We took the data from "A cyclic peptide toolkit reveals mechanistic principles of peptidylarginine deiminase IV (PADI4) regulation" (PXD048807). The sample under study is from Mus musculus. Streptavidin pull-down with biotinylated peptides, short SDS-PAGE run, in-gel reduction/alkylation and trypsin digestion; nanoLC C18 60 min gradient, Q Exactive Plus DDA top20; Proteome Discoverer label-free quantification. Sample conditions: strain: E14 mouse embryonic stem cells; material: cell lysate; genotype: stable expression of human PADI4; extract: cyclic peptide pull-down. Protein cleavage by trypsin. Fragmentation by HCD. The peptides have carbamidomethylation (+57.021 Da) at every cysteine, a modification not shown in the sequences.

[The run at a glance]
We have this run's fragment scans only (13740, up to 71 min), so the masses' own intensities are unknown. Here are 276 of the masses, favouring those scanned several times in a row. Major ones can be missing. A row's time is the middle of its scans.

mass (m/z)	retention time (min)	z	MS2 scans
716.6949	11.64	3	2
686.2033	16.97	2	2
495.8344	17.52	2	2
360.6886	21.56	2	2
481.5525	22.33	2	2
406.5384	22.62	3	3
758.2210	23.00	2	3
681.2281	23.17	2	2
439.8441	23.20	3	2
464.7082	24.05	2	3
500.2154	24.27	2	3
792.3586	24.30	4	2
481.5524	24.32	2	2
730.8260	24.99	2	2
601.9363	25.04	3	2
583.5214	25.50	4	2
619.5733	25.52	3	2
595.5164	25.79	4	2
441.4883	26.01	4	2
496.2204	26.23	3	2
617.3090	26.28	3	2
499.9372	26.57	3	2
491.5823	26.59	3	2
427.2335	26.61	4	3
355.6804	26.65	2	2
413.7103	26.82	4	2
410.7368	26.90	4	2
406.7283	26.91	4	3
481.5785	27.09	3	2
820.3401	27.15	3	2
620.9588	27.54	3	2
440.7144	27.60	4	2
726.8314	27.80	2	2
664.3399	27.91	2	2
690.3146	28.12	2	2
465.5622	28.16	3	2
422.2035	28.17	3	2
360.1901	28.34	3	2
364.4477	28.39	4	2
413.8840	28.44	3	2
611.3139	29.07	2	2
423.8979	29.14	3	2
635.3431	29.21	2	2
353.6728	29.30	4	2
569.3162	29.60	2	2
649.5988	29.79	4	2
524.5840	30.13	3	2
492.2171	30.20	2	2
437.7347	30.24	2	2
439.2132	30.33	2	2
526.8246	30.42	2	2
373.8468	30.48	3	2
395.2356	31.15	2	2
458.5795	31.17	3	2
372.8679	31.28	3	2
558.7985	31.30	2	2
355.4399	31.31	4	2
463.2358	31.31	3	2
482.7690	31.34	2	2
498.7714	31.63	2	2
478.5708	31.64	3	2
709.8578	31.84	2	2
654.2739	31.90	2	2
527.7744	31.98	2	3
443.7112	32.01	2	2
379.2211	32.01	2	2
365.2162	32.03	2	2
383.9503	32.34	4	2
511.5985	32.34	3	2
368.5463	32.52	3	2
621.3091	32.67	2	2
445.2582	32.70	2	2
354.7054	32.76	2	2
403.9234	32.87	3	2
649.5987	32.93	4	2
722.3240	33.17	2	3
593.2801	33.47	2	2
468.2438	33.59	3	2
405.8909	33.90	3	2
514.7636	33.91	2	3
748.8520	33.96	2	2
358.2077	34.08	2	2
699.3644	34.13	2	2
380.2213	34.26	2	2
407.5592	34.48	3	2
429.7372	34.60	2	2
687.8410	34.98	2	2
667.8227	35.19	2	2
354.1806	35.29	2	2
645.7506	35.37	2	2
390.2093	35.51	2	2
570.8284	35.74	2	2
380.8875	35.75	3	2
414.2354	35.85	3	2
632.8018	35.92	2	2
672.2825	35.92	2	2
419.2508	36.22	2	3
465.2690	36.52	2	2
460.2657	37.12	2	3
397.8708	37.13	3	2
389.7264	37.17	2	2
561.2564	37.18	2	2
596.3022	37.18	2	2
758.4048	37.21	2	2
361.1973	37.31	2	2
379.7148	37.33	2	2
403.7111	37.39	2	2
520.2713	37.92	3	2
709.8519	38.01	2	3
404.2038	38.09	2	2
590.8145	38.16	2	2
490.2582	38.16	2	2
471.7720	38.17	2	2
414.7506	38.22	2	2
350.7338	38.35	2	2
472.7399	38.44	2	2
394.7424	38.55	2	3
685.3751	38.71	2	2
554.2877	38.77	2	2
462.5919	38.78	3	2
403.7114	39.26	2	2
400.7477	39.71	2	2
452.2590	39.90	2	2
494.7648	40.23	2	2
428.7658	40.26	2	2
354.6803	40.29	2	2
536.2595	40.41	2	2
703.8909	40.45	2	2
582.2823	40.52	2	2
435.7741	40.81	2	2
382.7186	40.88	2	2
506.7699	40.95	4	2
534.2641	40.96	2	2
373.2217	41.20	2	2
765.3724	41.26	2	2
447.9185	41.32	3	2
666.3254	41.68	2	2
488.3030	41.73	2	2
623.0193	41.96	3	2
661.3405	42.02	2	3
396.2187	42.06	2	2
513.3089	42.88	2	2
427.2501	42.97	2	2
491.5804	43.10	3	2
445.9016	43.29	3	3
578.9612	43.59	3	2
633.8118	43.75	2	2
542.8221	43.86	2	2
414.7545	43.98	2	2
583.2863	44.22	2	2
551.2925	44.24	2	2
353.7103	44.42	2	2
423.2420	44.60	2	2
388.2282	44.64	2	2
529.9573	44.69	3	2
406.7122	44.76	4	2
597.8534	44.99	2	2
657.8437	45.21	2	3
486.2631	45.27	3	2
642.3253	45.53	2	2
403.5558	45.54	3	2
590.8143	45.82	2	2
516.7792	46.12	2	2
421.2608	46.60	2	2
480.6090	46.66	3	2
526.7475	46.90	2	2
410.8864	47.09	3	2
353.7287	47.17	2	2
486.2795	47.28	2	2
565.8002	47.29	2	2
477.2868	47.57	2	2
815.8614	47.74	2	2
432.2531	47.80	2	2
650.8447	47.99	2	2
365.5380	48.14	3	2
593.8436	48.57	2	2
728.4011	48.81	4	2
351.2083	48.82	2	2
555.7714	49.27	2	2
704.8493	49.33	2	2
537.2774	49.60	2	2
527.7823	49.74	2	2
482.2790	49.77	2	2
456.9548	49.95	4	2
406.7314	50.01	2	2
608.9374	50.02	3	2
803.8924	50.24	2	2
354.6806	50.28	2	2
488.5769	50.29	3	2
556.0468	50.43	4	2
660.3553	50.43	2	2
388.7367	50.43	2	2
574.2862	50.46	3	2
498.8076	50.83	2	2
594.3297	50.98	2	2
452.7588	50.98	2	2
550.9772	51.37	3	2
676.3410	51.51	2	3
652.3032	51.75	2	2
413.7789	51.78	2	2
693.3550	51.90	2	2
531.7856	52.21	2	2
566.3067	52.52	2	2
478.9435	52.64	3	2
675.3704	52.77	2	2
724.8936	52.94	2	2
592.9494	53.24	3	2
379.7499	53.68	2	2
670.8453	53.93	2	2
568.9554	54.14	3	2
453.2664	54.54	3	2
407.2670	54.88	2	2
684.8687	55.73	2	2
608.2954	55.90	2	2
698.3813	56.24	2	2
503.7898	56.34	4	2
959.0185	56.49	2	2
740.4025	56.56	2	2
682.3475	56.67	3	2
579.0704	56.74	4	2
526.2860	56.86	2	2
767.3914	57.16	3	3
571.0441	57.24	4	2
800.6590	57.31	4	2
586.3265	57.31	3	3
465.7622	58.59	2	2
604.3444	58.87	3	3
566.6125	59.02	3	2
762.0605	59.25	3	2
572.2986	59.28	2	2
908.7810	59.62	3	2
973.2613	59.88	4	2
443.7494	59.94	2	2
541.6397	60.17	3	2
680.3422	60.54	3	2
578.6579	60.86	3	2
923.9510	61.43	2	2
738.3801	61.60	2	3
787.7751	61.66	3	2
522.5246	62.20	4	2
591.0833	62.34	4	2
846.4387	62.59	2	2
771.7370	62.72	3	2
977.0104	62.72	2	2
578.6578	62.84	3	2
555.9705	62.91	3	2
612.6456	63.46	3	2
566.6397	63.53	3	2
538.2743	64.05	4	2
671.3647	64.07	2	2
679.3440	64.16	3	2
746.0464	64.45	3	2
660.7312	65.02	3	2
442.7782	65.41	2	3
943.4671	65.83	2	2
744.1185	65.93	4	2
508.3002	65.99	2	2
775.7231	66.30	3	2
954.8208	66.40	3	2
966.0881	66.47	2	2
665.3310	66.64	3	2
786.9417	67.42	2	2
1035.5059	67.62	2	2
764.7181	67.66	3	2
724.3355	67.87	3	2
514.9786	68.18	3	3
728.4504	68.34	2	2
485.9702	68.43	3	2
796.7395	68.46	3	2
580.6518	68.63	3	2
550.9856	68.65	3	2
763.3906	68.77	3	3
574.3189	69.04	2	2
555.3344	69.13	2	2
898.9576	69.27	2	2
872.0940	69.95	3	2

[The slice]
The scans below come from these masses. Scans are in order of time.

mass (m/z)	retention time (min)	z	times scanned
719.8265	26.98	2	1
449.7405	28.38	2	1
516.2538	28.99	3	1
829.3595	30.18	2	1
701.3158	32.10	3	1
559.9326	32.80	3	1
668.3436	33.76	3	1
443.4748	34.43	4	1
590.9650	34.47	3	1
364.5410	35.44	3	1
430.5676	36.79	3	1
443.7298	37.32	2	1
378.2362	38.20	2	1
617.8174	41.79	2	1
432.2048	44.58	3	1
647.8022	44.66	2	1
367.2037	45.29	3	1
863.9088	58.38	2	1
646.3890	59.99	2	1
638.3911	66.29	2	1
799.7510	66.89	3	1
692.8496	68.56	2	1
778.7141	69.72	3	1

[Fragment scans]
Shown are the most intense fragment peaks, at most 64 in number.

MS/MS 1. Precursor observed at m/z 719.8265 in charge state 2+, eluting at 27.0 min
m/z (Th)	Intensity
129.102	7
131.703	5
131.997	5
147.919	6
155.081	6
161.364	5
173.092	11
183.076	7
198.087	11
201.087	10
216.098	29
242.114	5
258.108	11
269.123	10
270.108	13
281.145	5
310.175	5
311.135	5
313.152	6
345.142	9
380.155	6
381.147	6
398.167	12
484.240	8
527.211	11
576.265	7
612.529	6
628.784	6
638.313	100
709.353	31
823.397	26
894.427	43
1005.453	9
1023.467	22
Match: EASQEANAPGSSYK
ID confidence: confident, 99%
Alternatives: none
Fragment matches:
y_2 +YK	310.175
y_4 +SS	484.240
y_6 +PG	638.313
y_7 +A	709.353
y_8 +N	823.397
y_9 +A	894.427
y_10 +E	1023.467
y_11²⁺ +Q	576.265
b_2 +EA	201.087
y_1-H2O	129.102
y_10-H2O	1005.453
b_2-H2O	183.076
b_3-H2O	270.108
b_4-H2O	398.167
b_5-H2O	527.211
a_2	173.092
int(PG)	155.081
int(SQ-H2O)	198.087
int(SQ)	216.098
int(PGS)	242.114
int(QE)	258.108
int(APGS)	313.152
int(SQE)	345.142

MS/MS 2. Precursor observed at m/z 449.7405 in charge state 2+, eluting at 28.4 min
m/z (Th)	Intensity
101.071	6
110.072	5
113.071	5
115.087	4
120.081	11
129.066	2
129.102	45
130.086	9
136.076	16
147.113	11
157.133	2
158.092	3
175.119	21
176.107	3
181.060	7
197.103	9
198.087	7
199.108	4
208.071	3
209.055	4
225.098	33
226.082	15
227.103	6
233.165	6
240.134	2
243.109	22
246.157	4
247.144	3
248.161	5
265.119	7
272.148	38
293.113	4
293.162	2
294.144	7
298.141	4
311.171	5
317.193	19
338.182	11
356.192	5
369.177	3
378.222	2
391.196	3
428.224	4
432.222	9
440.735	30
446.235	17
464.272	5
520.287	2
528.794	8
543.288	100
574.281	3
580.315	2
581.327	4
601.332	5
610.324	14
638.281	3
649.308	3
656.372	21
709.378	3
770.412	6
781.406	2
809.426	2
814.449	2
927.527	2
Match: QNLPEAAR
ID confidence: confident, 99%
Alternatives: none
Fragment matches:
y_1 +R	175.119
y_2 +A	246.157
y_3 +A	317.193
y_4 +E	446.235
y_5 +P	543.288
y_5²⁺	272.148
y_6 +L	656.372
y_7 +N	770.412
b_2 +QN	243.109
b_3 +L	356.192
y_1-NH3	158.092
y_4-H2O	428.224
b_2-H2O	225.098
b_2-NH3	226.082
b_3-H2O	338.182
a_1	101.071
prec-H2O²⁺	440.735
int(PE-CO)	199.108
int(PE)	227.103
int(PEA)	298.141
int(PEAA)	369.177

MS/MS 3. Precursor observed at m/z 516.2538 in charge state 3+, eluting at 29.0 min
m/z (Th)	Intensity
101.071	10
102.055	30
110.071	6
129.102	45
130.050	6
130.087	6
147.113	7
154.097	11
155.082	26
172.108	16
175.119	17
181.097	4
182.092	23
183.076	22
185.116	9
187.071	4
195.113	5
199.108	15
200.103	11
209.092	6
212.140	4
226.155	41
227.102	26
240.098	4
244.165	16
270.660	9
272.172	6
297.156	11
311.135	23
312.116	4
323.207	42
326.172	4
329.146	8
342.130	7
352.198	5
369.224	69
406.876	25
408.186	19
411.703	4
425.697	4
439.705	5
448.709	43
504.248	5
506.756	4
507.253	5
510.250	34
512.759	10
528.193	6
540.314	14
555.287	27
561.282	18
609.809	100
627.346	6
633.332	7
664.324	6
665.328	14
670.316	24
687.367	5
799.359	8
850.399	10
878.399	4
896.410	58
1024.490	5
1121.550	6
Match: QAEPPKPEDGEPPR
ID confidence: confident, 99%
Alternatives: none
Fragment matches:
y_1 +R	175.119
y_2 +P	272.172
y_3 +P	369.224
y_3²⁺	185.116
y_5 +GE	555.287
y_6 +D	670.316
y_7 +E	799.359
y_8 +P	896.410
y_8²⁺	448.709
y_9²⁺ +K	512.759
y_10 +P	1121.550
y_10²⁺	561.282
y_11²⁺ +P	609.809
y_11³⁺	406.876
b_2 +QA	200.103
b_3 +E	329.146
b_6²⁺ +PPK	326.172
y_3-NH3	352.198
y_8-H2O	878.399
y_8-H2O²⁺	439.705
y_9-NH3²⁺	504.248
y_12-H2O²⁺	665.328
b_2-H2O	182.092
b_2-NH3	183.076
b_3-H2O	311.135
b_3-NH3	312.116
b_4-H2O	408.186
b_6-H2O	633.332
a_1	101.071
a_2	172.108
prec-H2O³⁺	510.250
int(GE)	187.071
int(PP)	195.113
int(EP-CO)	199.108
int(EP-H2O)	209.092
int(PK)	226.155
int(EP)	227.102
int(PPK)	323.207
int(PED)	342.130
int(PEDGE)	528.193
immonium E	102.055

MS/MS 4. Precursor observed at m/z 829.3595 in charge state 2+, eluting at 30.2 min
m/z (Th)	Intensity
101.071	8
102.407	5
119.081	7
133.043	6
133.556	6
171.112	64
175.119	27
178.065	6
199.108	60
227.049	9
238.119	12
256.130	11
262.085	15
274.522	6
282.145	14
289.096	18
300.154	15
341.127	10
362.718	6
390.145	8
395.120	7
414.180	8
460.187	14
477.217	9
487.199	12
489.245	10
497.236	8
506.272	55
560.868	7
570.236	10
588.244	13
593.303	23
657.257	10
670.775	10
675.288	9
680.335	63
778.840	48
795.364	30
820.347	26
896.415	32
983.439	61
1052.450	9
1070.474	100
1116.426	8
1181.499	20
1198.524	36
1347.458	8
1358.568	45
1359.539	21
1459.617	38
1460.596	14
Match: TPTCQSSTDSSPYAR
ID confidence: confident, 99%
Alternatives: none
Fragment matches:
y_1 +R	175.119
y_4 +PYA	506.272
y_5 +S	593.303
y_6 +S	680.335
y_7 +D	795.364
y_8 +T	896.415
y_9 +S	983.439
y_10 +S	1070.474
y_11 +Q	1198.524
y_12 +C	1358.568
y_13 +T	1459.617
y_14²⁺ +P	778.840
b_2 +TP	199.108
b_3 +T	300.154
b_4 +C	460.187
b_5 +Q	588.244
y_4-NH3	489.245
y_10-H2O	1052.450
y_11-NH3	1181.499
y_12-H2O²⁺	670.775
b_3-H2O	282.145
b_5-H2O	570.236
b_6-H2O	657.257
a_2	171.112
prec-H2O²⁺	820.347
int(TC)	262.085
int(CQ)	289.096
int(TCQ)	390.145
int(PTCQ)	487.199
immonium Q	101.071
immonium C(cam)	133.043

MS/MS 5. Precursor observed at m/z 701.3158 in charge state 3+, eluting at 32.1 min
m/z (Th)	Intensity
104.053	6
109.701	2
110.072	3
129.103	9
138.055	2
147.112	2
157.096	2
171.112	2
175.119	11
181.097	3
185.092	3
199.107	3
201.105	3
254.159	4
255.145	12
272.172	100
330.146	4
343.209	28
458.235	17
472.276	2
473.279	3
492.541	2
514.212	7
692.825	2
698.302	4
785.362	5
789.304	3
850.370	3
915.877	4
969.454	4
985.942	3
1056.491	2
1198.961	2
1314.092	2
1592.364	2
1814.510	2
Match: MPTQSDEEKSPSPTAEDPR
ID confidence: fairly confident, 90%
Alternatives: none
Fragment matches:
y_1 +R	175.119
y_2 +P	272.172
y_7	785.362
y_9 +PS	969.454
y_10 +S	1056.491
y_18²⁺	985.942
b_3 +MPT	330.146
b_7	789.304
b_17²⁺	915.877
y_2-H2O	254.159
y_2-NH3	255.145
a_2	201.105
int(SP-CO)	157.096
int(PT-CO)	171.112
int(PT-H2O)	181.097
int(SP)	185.092
int(PT)	199.107
int(PTAED)	514.212
immonium M	104.053

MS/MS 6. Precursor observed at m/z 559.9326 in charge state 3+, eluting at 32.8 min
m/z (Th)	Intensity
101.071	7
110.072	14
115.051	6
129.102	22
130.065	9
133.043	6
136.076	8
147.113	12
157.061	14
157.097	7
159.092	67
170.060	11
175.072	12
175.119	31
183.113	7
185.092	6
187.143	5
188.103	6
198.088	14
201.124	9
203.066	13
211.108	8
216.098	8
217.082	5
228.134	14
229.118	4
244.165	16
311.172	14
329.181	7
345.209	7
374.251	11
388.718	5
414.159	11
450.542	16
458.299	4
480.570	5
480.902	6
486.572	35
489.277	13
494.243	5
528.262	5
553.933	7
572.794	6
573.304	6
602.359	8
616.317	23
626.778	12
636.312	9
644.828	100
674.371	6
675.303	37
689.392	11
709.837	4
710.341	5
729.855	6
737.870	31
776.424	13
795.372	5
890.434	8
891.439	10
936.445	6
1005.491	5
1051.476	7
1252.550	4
Match: QSIPSNDCSSLDAKR
ID confidence: confident, 99%
Alternatives: none
Fragment matches:
y_1 +R	175.119
y_3 +AK	374.251
y_4 +D	489.277
y_5 +L	602.359
y_6 +S	689.392
y_7 +S	776.424
y_7²⁺	388.718
y_8 +C	936.445
y_9 +D	1051.476
y_11 +SN	1252.550
y_11²⁺	626.778
y_12²⁺ +P	675.303
y_12³⁺	450.542
b_2 +QS	216.098
b_3 +I	329.181
b_2-H2O	198.088
b_3-H2O	311.172
a_1	101.071
a_2	188.103
prec-H2O³⁺	553.933
int(PSND)	414.159
immonium C(cam)	133.043

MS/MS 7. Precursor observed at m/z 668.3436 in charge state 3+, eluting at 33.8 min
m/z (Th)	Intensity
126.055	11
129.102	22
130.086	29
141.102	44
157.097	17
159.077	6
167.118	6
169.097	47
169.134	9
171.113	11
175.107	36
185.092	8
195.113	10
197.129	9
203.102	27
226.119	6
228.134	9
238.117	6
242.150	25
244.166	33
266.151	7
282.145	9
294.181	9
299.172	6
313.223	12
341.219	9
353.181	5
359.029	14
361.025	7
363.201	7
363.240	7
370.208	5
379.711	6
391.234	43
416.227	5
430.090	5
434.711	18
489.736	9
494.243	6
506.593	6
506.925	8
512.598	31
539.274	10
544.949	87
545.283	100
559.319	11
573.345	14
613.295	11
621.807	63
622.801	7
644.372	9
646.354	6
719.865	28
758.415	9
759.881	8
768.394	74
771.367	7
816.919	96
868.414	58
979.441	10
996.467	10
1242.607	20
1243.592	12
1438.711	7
Match: TTPAPPPVPSANDNASNKPK
ID confidence: confident, 99%
Alternatives: none
Fragment matches:
y_2 +PK	244.166
y_6	644.372
y_7 +N	758.415
y_7²⁺	379.711
y_9²⁺ +ND	494.243
y_12 +PSA	1242.607
y_12²⁺	621.807
y_14²⁺ +PV	719.865
y_15²⁺ +P	768.394
y_16²⁺ +P	816.919
b_2 +TT	203.102
y_1-H2O	129.102
y_1-NH3	130.086
y_12-NH3²⁺	613.295
y_15-NH3²⁺	759.881
b_2-H2O	185.092
b_3-H2O	282.145
b_4-H2O	353.181
a_2	175.107
int(PAP)	266.151
int(PPV)	294.181
int(PAPP)	363.201
int(PPPV)	391.234
int(PAPPPV)	559.319
Looks chimeric with: VAAVQPPEEGPSR (2+, m/z 668.85): b_2 171.113, b_3 242.150, b_4 341.219, y_4 416.227, y_7 771.367, y_8 868.414, y_9 996.467

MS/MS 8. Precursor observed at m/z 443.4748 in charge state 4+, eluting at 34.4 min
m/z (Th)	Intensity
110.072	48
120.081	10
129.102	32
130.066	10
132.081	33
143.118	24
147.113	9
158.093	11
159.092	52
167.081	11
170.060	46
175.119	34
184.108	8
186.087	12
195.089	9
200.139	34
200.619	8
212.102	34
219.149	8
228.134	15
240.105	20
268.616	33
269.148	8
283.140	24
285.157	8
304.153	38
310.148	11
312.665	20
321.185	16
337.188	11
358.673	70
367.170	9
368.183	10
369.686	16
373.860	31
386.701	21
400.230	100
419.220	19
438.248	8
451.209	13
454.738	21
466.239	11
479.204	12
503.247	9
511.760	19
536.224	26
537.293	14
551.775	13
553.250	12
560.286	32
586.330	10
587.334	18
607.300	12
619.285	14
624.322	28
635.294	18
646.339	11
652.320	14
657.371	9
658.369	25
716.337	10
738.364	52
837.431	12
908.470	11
Match: WATHGVPNAVNSHPQR
ID confidence: confident, 99%
Alternatives: none
Fragment matches:
y_1 +R	175.119
y_3 +PQ	400.230
y_3²⁺	200.619
y_4 +H	537.293
y_4²⁺	269.148
y_5 +S	624.322
y_5²⁺	312.665
y_6 +N	738.364
y_6²⁺	369.686
y_7 +V	837.431
y_7²⁺	419.220
y_8 +A	908.470
y_8²⁺	454.738
y_9²⁺ +N	511.760
y_10²⁺ +P	560.286
y_10³⁺	373.860
b_5	553.250
b_6 +V	652.320
y_1-NH3	158.093
y_5-NH3	607.300
y_5-NH3²⁺	304.153
y_9-NH3²⁺	503.247
y_10-NH3²⁺	551.775
int(PN-CO)	184.108
int(NA)	186.087
int(HG)	195.089
int(PN)	212.102
int(PNA)	283.140
int(NAV)	285.157
int(ATHG)	367.170
immonium H	110.072
immonium W	159.092

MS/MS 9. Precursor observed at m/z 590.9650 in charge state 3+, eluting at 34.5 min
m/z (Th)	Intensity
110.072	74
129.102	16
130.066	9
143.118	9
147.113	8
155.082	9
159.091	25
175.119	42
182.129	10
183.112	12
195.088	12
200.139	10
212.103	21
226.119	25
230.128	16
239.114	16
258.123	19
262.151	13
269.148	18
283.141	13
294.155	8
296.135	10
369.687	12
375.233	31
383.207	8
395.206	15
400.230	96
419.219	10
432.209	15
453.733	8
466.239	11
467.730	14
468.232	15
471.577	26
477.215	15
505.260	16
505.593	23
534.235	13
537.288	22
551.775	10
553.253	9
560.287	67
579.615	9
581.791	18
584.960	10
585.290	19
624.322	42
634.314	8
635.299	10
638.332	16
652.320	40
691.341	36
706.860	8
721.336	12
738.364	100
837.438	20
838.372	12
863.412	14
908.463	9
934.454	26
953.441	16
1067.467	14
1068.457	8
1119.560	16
Same neutral mass as scan 8, at another charge and at about the same time. Recurring here: scan 8's y_4²⁺, y_5, y_6, y_6²⁺, y_7, y_7²⁺, y_8 and y_10²⁺.
Match: WATHGVPNAVNSHPQR
ID confidence: confident, 98%
Alternatives: none
Fragment matches:
y_1 +R	175.119
y_3 +PQ	400.230
y_4 +H	537.288
y_4²⁺	269.148
y_5 +S	624.322
y_6 +N	738.364
y_6²⁺	369.687
y_7 +V	837.438
y_7²⁺	419.219
y_8 +A	908.463
y_10 +PN	1119.560
y_10²⁺	560.287
y_12²⁺ +GV	638.332
y_13²⁺ +H	706.860
y_13³⁺	471.577
y_14³⁺ +T	505.260
b_2 +WA	258.123
b_5 +THG	553.253
b_6 +V	652.320
b_8 +PN	863.412
b_8²⁺	432.209
b_9 +A	934.454
b_9²⁺	467.730
y_3-NH3	383.207
y_6-NH3	721.336
y_10-NH3²⁺	551.775
b_6-H2O	634.314
a_2	230.128
prec-H2O³⁺	584.960
prec-NH3³⁺	585.290
int(HG)	195.088
int(PN)	212.103
int(PQ)	226.119
int(TH)	239.114
int(PNA)	283.141
int(HGV)	294.155
int(THG)	296.135
int(THGV)	395.206
immonium H	110.072
immonium W	159.091
b_9²⁺+i	468.232
y_14³⁺+i	505.593

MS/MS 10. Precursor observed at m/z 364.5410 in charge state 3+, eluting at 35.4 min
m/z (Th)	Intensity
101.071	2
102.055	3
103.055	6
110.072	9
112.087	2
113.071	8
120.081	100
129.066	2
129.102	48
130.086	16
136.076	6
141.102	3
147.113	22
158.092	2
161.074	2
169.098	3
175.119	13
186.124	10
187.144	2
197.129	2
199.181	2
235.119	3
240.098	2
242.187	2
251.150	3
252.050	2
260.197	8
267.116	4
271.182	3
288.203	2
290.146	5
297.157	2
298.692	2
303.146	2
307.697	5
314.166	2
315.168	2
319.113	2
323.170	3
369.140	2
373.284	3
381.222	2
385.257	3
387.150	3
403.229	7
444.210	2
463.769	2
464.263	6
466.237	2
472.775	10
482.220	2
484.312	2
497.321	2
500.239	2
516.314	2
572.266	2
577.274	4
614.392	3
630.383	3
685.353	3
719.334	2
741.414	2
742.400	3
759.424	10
Match: FGKEEQIIK
ID confidence: confident, 99%
Alternatives: none
Fragment matches:
y_1 +K	147.113
y_2 +I	260.197
y_3 +I	373.284
y_3²⁺	187.144
y_5 +EQ	630.383
y_6 +E	759.424
y_8²⁺ +GK	472.775
b_6	719.334
y_1-H2O	129.102
y_1-NH3	130.086
y_2-H2O	242.187
y_4-NH3	484.312
y_6-H2O	741.414
y_6-NH3	742.400
y_8-H2O²⁺	463.769
y_8-NH3²⁺	464.263
b_3-H2O²⁺	158.092
int(GK)	186.124
int(GKE-H2O)	297.157
int(GKE)	315.168
int(EEQ-H2O)	369.140
int(EEQ)	387.150
int(GKEE)	444.210
int(EEQI)	500.239
immonium Q	101.071
immonium E	102.055
immonium F	120.081

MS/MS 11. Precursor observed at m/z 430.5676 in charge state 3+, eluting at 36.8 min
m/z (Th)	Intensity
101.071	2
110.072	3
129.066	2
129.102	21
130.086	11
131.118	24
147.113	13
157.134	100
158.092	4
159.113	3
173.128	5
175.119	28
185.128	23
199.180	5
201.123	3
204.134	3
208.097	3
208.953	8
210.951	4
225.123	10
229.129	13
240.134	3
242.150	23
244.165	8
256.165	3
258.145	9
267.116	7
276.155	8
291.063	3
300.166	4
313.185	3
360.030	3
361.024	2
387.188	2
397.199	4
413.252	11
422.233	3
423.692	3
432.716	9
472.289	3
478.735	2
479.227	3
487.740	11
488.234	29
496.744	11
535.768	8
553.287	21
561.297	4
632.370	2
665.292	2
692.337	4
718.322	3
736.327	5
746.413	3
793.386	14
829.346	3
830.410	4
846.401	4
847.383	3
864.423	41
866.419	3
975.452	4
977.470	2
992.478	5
Match: AILQATMREEK
ID confidence: confident, 99%
Alternatives: none
Fragment matches:
y_1 +K	147.113
y_2 +E	276.155
y_4 +RE	561.297
y_5 +M	692.337
y_6 +T	793.386
y_6²⁺	397.199
y_7 +A	864.423
y_7²⁺	432.716
y_8 +Q	992.478
y_8²⁺	496.744
y_9²⁺ +L	553.287
b_2 +AI	185.128
y_1-H2O	129.102
y_1-NH3	130.086
y_2-H2O	258.145
y_3-H2O	387.188
y_8-NH3	975.452
y_8-H2O²⁺	487.740
y_8-NH3²⁺	488.234
a_2	157.134
int(LQ)	242.150
int(LQA)	313.185
immonium Q	101.071

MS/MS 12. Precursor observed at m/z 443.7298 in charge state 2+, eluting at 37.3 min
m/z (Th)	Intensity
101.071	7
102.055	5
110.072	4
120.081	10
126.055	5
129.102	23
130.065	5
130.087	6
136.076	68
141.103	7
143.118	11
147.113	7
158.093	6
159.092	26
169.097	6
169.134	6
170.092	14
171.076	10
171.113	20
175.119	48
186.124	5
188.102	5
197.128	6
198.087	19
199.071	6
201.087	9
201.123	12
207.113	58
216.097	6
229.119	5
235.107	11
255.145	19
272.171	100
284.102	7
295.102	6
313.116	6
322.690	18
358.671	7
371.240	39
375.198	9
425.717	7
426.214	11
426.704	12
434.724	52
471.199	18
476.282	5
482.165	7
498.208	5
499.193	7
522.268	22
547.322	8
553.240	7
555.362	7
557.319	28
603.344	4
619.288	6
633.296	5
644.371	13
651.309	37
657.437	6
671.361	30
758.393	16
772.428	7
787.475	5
Match: QSNWVPR
ID confidence: confident, 99%
Alternatives: none
Fragment matches:
y_1 +R	175.119
y_2 +P	272.171
y_3 +V	371.240
y_4 +W	557.319
y_5 +N	671.361
y_6 +S	758.393
b_2 +QS	216.097
y_1-NH3	158.093
y_2-NH3	255.145
b_2-H2O	198.087
b_2-NH3	199.071
b_3-NH3	313.116
b_4-H2O	498.208
b_4-NH3	499.193
a_1	101.071
a_2	188.102
prec-H2O²⁺	434.724
int(VP-CO)	169.134
int(VP)	197.128
immonium W	159.092

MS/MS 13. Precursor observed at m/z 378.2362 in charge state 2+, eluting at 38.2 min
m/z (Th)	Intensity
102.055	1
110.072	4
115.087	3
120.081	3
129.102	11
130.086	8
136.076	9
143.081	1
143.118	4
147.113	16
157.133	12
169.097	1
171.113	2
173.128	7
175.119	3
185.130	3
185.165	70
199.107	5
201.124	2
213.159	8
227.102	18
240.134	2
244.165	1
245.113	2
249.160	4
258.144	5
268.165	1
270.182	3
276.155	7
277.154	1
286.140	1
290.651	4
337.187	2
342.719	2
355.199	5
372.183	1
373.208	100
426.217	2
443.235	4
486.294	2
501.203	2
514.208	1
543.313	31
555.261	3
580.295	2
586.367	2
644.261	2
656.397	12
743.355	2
Match: VIGIPEK
ID confidence: confident, 99%
Alternatives: none
Fragment matches:
y_1 +K	147.113
y_2 +E	276.155
y_3 +P	373.208
y_4 +I	486.294
y_5 +G	543.313
y_6 +I	656.397
b_2 +VI	213.159
b_3 +G	270.182
y_1-H2O	129.102
y_1-NH3	130.086
y_2-H2O	258.144
y_3-H2O	355.199
a_2	185.165
int(IG-CO)	143.118
int(IG)	171.113
int(PE-CO)	199.107
int(PE)	227.102
int(GIP)	268.165
immonium E	102.055

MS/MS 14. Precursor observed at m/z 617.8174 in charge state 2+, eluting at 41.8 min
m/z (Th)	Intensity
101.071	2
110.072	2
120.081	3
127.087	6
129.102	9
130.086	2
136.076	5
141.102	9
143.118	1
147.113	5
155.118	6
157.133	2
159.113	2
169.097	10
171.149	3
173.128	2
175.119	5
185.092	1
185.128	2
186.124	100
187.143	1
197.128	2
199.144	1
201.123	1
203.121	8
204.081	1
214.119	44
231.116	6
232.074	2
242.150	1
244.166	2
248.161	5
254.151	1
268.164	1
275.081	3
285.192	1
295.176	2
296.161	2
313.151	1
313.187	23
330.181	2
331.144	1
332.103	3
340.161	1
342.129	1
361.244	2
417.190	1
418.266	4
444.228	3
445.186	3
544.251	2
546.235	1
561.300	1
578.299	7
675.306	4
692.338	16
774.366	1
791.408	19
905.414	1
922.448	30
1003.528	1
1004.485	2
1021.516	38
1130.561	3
Match: NVVMVNCGLTK
ID confidence: confident, 99%
Alternatives: none
Fragment matches:
y_1 +K	147.113
y_2 +T	248.161
y_3 +L	361.244
y_4 +G	418.266
y_5 +C	578.299
y_6 +N	692.338
y_7 +V	791.408
y_8 +M	922.448
y_9 +V	1021.516
b_2 +NV	214.119
b_3 +V	313.187
b_4 +M	444.228
y_1-H2O	129.102
y_1-NH3	130.086
y_8-NH3	905.414
y_9-NH3	1004.485
b_3-H2O	295.176
b_3-NH3	296.161
a_2	186.124
a_3	285.192
int(VV-CO)	171.149
int(VV)	199.144
int(VM-CO)	203.121
int(VM)	231.116
int(NC)	275.081
int(CGL)	331.144
int(NCG)	332.103
int(NCGL)	445.186

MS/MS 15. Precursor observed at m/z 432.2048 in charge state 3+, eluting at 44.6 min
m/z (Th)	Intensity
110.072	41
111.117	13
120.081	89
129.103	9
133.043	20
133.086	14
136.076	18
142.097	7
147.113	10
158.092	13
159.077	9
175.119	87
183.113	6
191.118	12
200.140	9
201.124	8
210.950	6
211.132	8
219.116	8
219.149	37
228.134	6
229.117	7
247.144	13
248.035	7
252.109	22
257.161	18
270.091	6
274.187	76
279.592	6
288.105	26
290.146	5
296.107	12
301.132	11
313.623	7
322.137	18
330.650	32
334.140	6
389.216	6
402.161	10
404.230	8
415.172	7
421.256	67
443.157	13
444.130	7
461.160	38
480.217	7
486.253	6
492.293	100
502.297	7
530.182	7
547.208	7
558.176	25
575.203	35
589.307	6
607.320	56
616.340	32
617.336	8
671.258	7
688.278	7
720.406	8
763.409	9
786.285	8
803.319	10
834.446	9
Match: CYHNLDAFVR
ID confidence: confident, 99%
Alternatives: none
Fragment matches:
y_1 +R	175.119
y_2 +V	274.187
y_3 +F	421.256
y_3²⁺	211.132
y_4 +A	492.293
y_5 +D	607.320
y_6 +L	720.406
y_7 +N	834.446
y_8²⁺ +H	486.253
b_3 +CYH	461.160
b_4 +N	575.203
b_4²⁺	288.105
b_6 +LD	803.319
b_6²⁺	402.161
y_1-NH3	158.092
y_2-NH3	257.161
y_3-NH3	404.230
y_5-H2O	589.307
b_4-NH3	558.176
b_4-NH3²⁺	279.592
b_5-NH3	671.258
b_6-NH3	786.285
a_1	133.043
a_2	296.107
a_4	547.208
int(NL-CO)	200.140
int(LD-CO)	201.124
int(FV-CO)	219.149
int(NL)	228.134
int(LD)	229.117
int(FV)	247.144
int(HN)	252.109
int(YH)	301.132
int(DAF)	334.140
int(YHN)	415.172
int(HNLD)	480.217
immonium H	110.072
immonium F	120.081
immonium Y	136.076

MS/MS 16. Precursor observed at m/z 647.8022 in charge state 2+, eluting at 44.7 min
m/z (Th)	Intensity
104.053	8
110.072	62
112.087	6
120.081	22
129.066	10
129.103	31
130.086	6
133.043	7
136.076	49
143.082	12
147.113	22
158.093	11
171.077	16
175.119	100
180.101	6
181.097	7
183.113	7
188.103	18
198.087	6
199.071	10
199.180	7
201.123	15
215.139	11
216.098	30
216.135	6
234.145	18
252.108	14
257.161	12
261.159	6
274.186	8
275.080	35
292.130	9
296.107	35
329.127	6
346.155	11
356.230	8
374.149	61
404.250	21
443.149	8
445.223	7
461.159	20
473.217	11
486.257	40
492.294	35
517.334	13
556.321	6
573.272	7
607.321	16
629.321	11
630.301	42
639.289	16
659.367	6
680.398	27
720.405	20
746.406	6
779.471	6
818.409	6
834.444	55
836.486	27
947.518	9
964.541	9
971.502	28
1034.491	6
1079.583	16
Same neutral mass as scan 15, at another charge and at about the same time. The peaks in common include scan 15's b_3, y_1, y_2, y_4, y_5, y_6, y_7 and y_8²⁺.
Match: CYHNLDAFVR
ID confidence: confident, 99%
Alternatives: none
Fragment matches:
y_1 +R	175.119
y_2 +V	274.186
y_4 +AF	492.294
y_5 +D	607.321
y_6 +L	720.405
y_7 +N	834.444
y_8 +H	971.502
y_8²⁺	486.257
b_3 +CYH	461.159
y_1-NH3	158.093
y_2-NH3	257.161
b_3-H2O	443.149
a_1	133.043
a_2	296.107
prec-NH3²⁺	639.289
int(HN)	252.108
immonium H	110.072
immonium R-NH3	112.087
immonium F	120.081
immonium Y	136.076

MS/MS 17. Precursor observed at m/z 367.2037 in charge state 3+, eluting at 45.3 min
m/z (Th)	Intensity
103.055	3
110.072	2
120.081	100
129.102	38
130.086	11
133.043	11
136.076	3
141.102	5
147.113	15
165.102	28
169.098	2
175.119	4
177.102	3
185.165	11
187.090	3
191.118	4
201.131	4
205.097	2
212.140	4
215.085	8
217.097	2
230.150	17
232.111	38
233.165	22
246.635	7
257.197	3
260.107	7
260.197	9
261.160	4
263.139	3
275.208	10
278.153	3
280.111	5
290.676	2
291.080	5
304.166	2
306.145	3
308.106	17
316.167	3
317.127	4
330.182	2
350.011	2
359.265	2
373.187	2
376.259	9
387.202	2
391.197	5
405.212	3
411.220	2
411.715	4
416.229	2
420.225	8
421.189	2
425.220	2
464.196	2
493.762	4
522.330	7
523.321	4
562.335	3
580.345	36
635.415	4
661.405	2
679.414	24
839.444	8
Match: LFCVGFTKK
ID confidence: confident, 99%
Alternatives: none
Fragment matches:
y_1 +K	147.113
y_2 +K	275.208
y_3 +T	376.259
y_4 +F	523.321
y_5 +G	580.345
y_5²⁺	290.676
y_6 +V	679.414
y_7 +C	839.444
y_7²⁺	420.225
y_8²⁺ +F	493.762
b_2 +LF	261.160
b_3 +C	421.189
y_1-H2O	129.102
y_1-NH3	130.086
y_2-H2O	257.197
y_5-H2O	562.335
y_6-H2O	661.405
y_7-H2O²⁺	411.220
y_7-NH3²⁺	411.715
a_2	233.165
int(GF-CO)	177.102
int(GF)	205.097
int(TK-H2O)	212.140
int(TK)	230.150
int(CV-CO)	232.111
int(CV)	260.107
int(FC-CO)	280.111
int(VGF)	304.166
int(GFT)	306.145
int(FC)	308.106
int(CVG)	317.127
int(VGFT)	405.212
int(FCVG)	464.196
immonium F	120.081
immonium C(cam)	133.043

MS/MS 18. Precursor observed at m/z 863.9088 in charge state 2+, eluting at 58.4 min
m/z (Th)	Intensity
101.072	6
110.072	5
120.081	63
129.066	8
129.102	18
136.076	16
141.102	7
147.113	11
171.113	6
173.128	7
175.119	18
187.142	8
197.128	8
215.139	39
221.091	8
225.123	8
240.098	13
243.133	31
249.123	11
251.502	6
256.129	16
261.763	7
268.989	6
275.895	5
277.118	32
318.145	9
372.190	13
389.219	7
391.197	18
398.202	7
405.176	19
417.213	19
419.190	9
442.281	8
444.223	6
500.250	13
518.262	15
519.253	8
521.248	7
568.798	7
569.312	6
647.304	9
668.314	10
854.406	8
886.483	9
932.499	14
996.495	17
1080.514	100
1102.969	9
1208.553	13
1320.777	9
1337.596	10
Match: EIFEQPESVFNTMR
ID confidence: confident, 99%
Alternatives: none
Fragment matches:
y_1 +R	175.119
y_4 +NTM	521.248
y_5 +F	668.314
y_7 +SV	854.406
y_9 +PE	1080.514
y_10 +Q	1208.553
y_11 +E	1337.596
b_2 +EI	243.133
b_4 +FE	519.253
b_5 +Q	647.304
b_2-H2O	225.123
b_3-H2O	372.190
a_2	215.139
int(FE-CO)	249.123
int(FE)	277.118
int(FEQ)	405.176
int(IFEQ)	518.262
immonium Q	101.072
immonium F	120.081

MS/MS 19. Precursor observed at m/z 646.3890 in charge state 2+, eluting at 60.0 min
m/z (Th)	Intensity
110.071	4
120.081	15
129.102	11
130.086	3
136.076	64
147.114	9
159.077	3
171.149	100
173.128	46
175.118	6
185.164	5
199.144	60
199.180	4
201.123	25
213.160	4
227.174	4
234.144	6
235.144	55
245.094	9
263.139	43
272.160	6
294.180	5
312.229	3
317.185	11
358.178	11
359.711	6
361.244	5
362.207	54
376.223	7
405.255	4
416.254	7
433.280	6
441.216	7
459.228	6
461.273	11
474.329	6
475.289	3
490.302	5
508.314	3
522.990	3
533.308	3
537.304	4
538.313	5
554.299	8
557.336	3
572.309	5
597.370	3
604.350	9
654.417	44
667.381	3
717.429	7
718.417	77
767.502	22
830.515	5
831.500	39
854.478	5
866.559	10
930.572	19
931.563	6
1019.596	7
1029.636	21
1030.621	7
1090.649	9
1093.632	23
Match: VVYVLPM(ox)LTIK
ID confidence: confident, 99%
Alternatives: none
Fragment matches:
y_1 +K	147.114
y_3 +TI	361.244
y_4 +L	474.329
y_6 +PM(ox)	718.417
y_6²⁺	359.711
y_7 +L	831.500
y_7²⁺	416.254
y_8 +V	930.572
y_9 +Y	1093.632
b_2 +VV	199.144
b_3 +Y	362.207
b_4 +V	461.273
y_1-H2O	129.102
y_1-NH3	130.086
y_6-CH4SO	654.417
y_7-CH4SO	767.502
y_9-CH4SO	1029.636
y_9-H2O²⁺	538.313
a_2	171.149
a_4	433.280
int(VL-CO)	185.164
int(VL)	213.160
int(VY-CO)	235.144
int(PM(ox))	245.094
int(VY)	263.139
int(LPM(ox))	358.178
int(YVL)	376.223
int(PM(ox)LT)	459.228
int(VYVL)	475.289
int(PM(ox)LTI)	572.309
immonium Y	136.076

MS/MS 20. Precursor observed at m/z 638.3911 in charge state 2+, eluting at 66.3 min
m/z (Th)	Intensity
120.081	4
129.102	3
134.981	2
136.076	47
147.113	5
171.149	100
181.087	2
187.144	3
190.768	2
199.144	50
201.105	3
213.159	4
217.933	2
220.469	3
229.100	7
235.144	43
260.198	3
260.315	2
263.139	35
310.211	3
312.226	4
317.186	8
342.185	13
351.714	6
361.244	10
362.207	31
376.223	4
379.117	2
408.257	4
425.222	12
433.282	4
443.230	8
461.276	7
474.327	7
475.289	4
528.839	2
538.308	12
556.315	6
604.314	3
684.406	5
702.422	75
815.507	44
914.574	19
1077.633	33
Against scan 19, the neutral mass is about 16.00 Da lighter. The peaks in common include that scan's b_2, b_3, b_4, y_1, y_3 and y_4. Moved by the same mass, divided by the ion's charge: scan 19's y_6 to 702.422, y_6²⁺ to 351.714, y_7 to 815.507, y_7²⁺ to 408.257, y_8 to 914.574.
Match: VVYVLPMLTIK
ID confidence: confident, 99%
Alternatives: none
Fragment matches:
y_1 +K	147.113
y_2 +I	260.198
y_3 +T	361.244
y_4 +L	474.327
y_6 +PM	702.422
y_6²⁺	351.714
y_7 +L	815.507
y_7²⁺	408.257
y_8 +V	914.574
y_9 +Y	1077.633
b_2 +VV	199.144
b_3 +Y	362.207
b_4 +V	461.276
y_1-H2O	129.102
y_6-H2O	684.406
a_2	171.149
a_4	433.282
int(PM-CO)	201.105
int(VL)	213.159
int(PM)	229.100
int(VY-CO)	235.144
int(VY)	263.139
int(VLP)	310.211
int(LPM)	342.185
int(YVL)	376.223
int(PMLT)	443.230
int(VYVL)	475.289
int(PMLTI)	556.315
immonium Y	136.076

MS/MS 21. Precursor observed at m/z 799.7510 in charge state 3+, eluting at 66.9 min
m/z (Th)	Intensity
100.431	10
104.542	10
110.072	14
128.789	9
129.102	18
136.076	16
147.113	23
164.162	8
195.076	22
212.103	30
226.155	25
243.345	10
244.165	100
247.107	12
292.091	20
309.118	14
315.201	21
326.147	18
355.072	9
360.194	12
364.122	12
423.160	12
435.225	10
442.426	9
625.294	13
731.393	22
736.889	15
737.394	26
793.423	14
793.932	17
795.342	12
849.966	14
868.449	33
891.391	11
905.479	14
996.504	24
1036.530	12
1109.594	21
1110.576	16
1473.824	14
Match: NPNNMQILYTVLQHSSELAPK
ID confidence: fairly confident, 90%
Alternatives: none
Fragment matches:
y_1 +K	147.113
y_2 +P	244.165
y_3 +A	315.201
y_7	731.393
y_8 +H	868.449
y_9 +Q	996.504
y_10 +L	1109.594
y_13²⁺ +YTV	736.889
y_14²⁺ +L	793.423
y_15²⁺ +I	849.966
y_18²⁺ +NMQ	1036.530
b_2 +NP	212.103
b_3 +N	326.147
y_1-H2O	129.102
y_2-H2O	226.155
y_16-NH3²⁺	905.479
b_2-NH3	195.076
b_3-NH3	309.118
b_4-NH3	423.160
b_7-NH3	795.342
immonium H	110.072
immonium Y	136.076
y_13²⁺+i	737.394

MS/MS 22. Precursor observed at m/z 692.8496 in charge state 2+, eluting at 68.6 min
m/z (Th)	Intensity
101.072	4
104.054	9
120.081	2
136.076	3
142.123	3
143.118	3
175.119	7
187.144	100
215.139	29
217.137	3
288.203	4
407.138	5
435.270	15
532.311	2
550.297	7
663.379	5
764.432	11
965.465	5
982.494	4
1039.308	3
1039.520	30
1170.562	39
Match: TIMGW(diox)TLDFLR
ID confidence: fairly confident, 90%
Alternatives: none
Fragment matches:
y_1 +R	175.119
y_2 +L	288.203
y_3 +F	435.270
y_4 +D	550.297
y_5 +L	663.379
y_6 +T	764.432
y_7 +W(diox)	982.494
y_8 +G	1039.520
y_9 +M	1170.562
b_2 +TI	215.139
y_7-NH3	965.465
a_2	187.144
int(MGW(diox))	407.138
immonium M	104.054
immonium F	120.081

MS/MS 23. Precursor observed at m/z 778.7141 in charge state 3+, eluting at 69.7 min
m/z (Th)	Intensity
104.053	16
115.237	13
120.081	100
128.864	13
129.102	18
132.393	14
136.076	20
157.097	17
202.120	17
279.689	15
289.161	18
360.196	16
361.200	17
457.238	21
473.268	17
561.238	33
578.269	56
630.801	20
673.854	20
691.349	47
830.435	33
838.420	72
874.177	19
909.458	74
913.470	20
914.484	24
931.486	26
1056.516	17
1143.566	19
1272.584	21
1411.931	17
Match: DRLSASSLTMESFAFLW(diox)AGGR
ID confidence: fairly confident, 90%
Alternatives: none
Fragment matches:
y_3 +GGR	289.161
y_4 +A	360.196
y_5 +W(diox)	578.269
y_6 +L	691.349
y_7 +F	838.420
y_8 +A	909.458
y_9 +F	1056.516
y_10 +S	1143.566
y_11 +E	1272.584
b_8	830.435
b_9 +T	931.486
y_5-NH3	561.238
b_9-H2O	913.470
b_9-H2O²⁺	457.238
b_12-H2O²⁺	630.801
immonium M	104.053
immonium F	120.081

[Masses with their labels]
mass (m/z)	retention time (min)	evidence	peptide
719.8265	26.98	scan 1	EASQEANAPGSSYK
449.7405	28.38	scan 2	QNLPEAAR
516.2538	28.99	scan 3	QAEPPKPEDGEPPR
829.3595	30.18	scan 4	TPTCQSSTDSSPYAR
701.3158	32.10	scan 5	MPTQSDEEKSPSPTAEDPR
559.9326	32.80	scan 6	QSIPSNDCSSLDAKR
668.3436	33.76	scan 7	TTPAPPPVPSANDNASNKPK
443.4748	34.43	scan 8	WATHGVPNAVNSHPQR
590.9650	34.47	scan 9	WATHGVPNAVNSHPQR
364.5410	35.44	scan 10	FGKEEQIIK
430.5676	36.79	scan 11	AILQATMREEK
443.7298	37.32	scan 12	QSNWVPR
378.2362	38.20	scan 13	VIGIPEK
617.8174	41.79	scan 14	NVVMVNCGLTK
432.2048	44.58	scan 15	CYHNLDAFVR
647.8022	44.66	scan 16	CYHNLDAFVR
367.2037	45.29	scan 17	LFCVGFTKK
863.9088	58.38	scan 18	EIFEQPESVFNTMR
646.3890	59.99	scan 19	VVYVLPM(ox)LTIK
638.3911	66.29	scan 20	VVYVLPMLTIK
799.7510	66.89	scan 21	NPNNMQILYTVLQHSSELAPK
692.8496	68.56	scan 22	TIMGW(diox)TLDFLR
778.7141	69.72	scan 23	DRLSASSLTMESFAFLW(diox)AGGR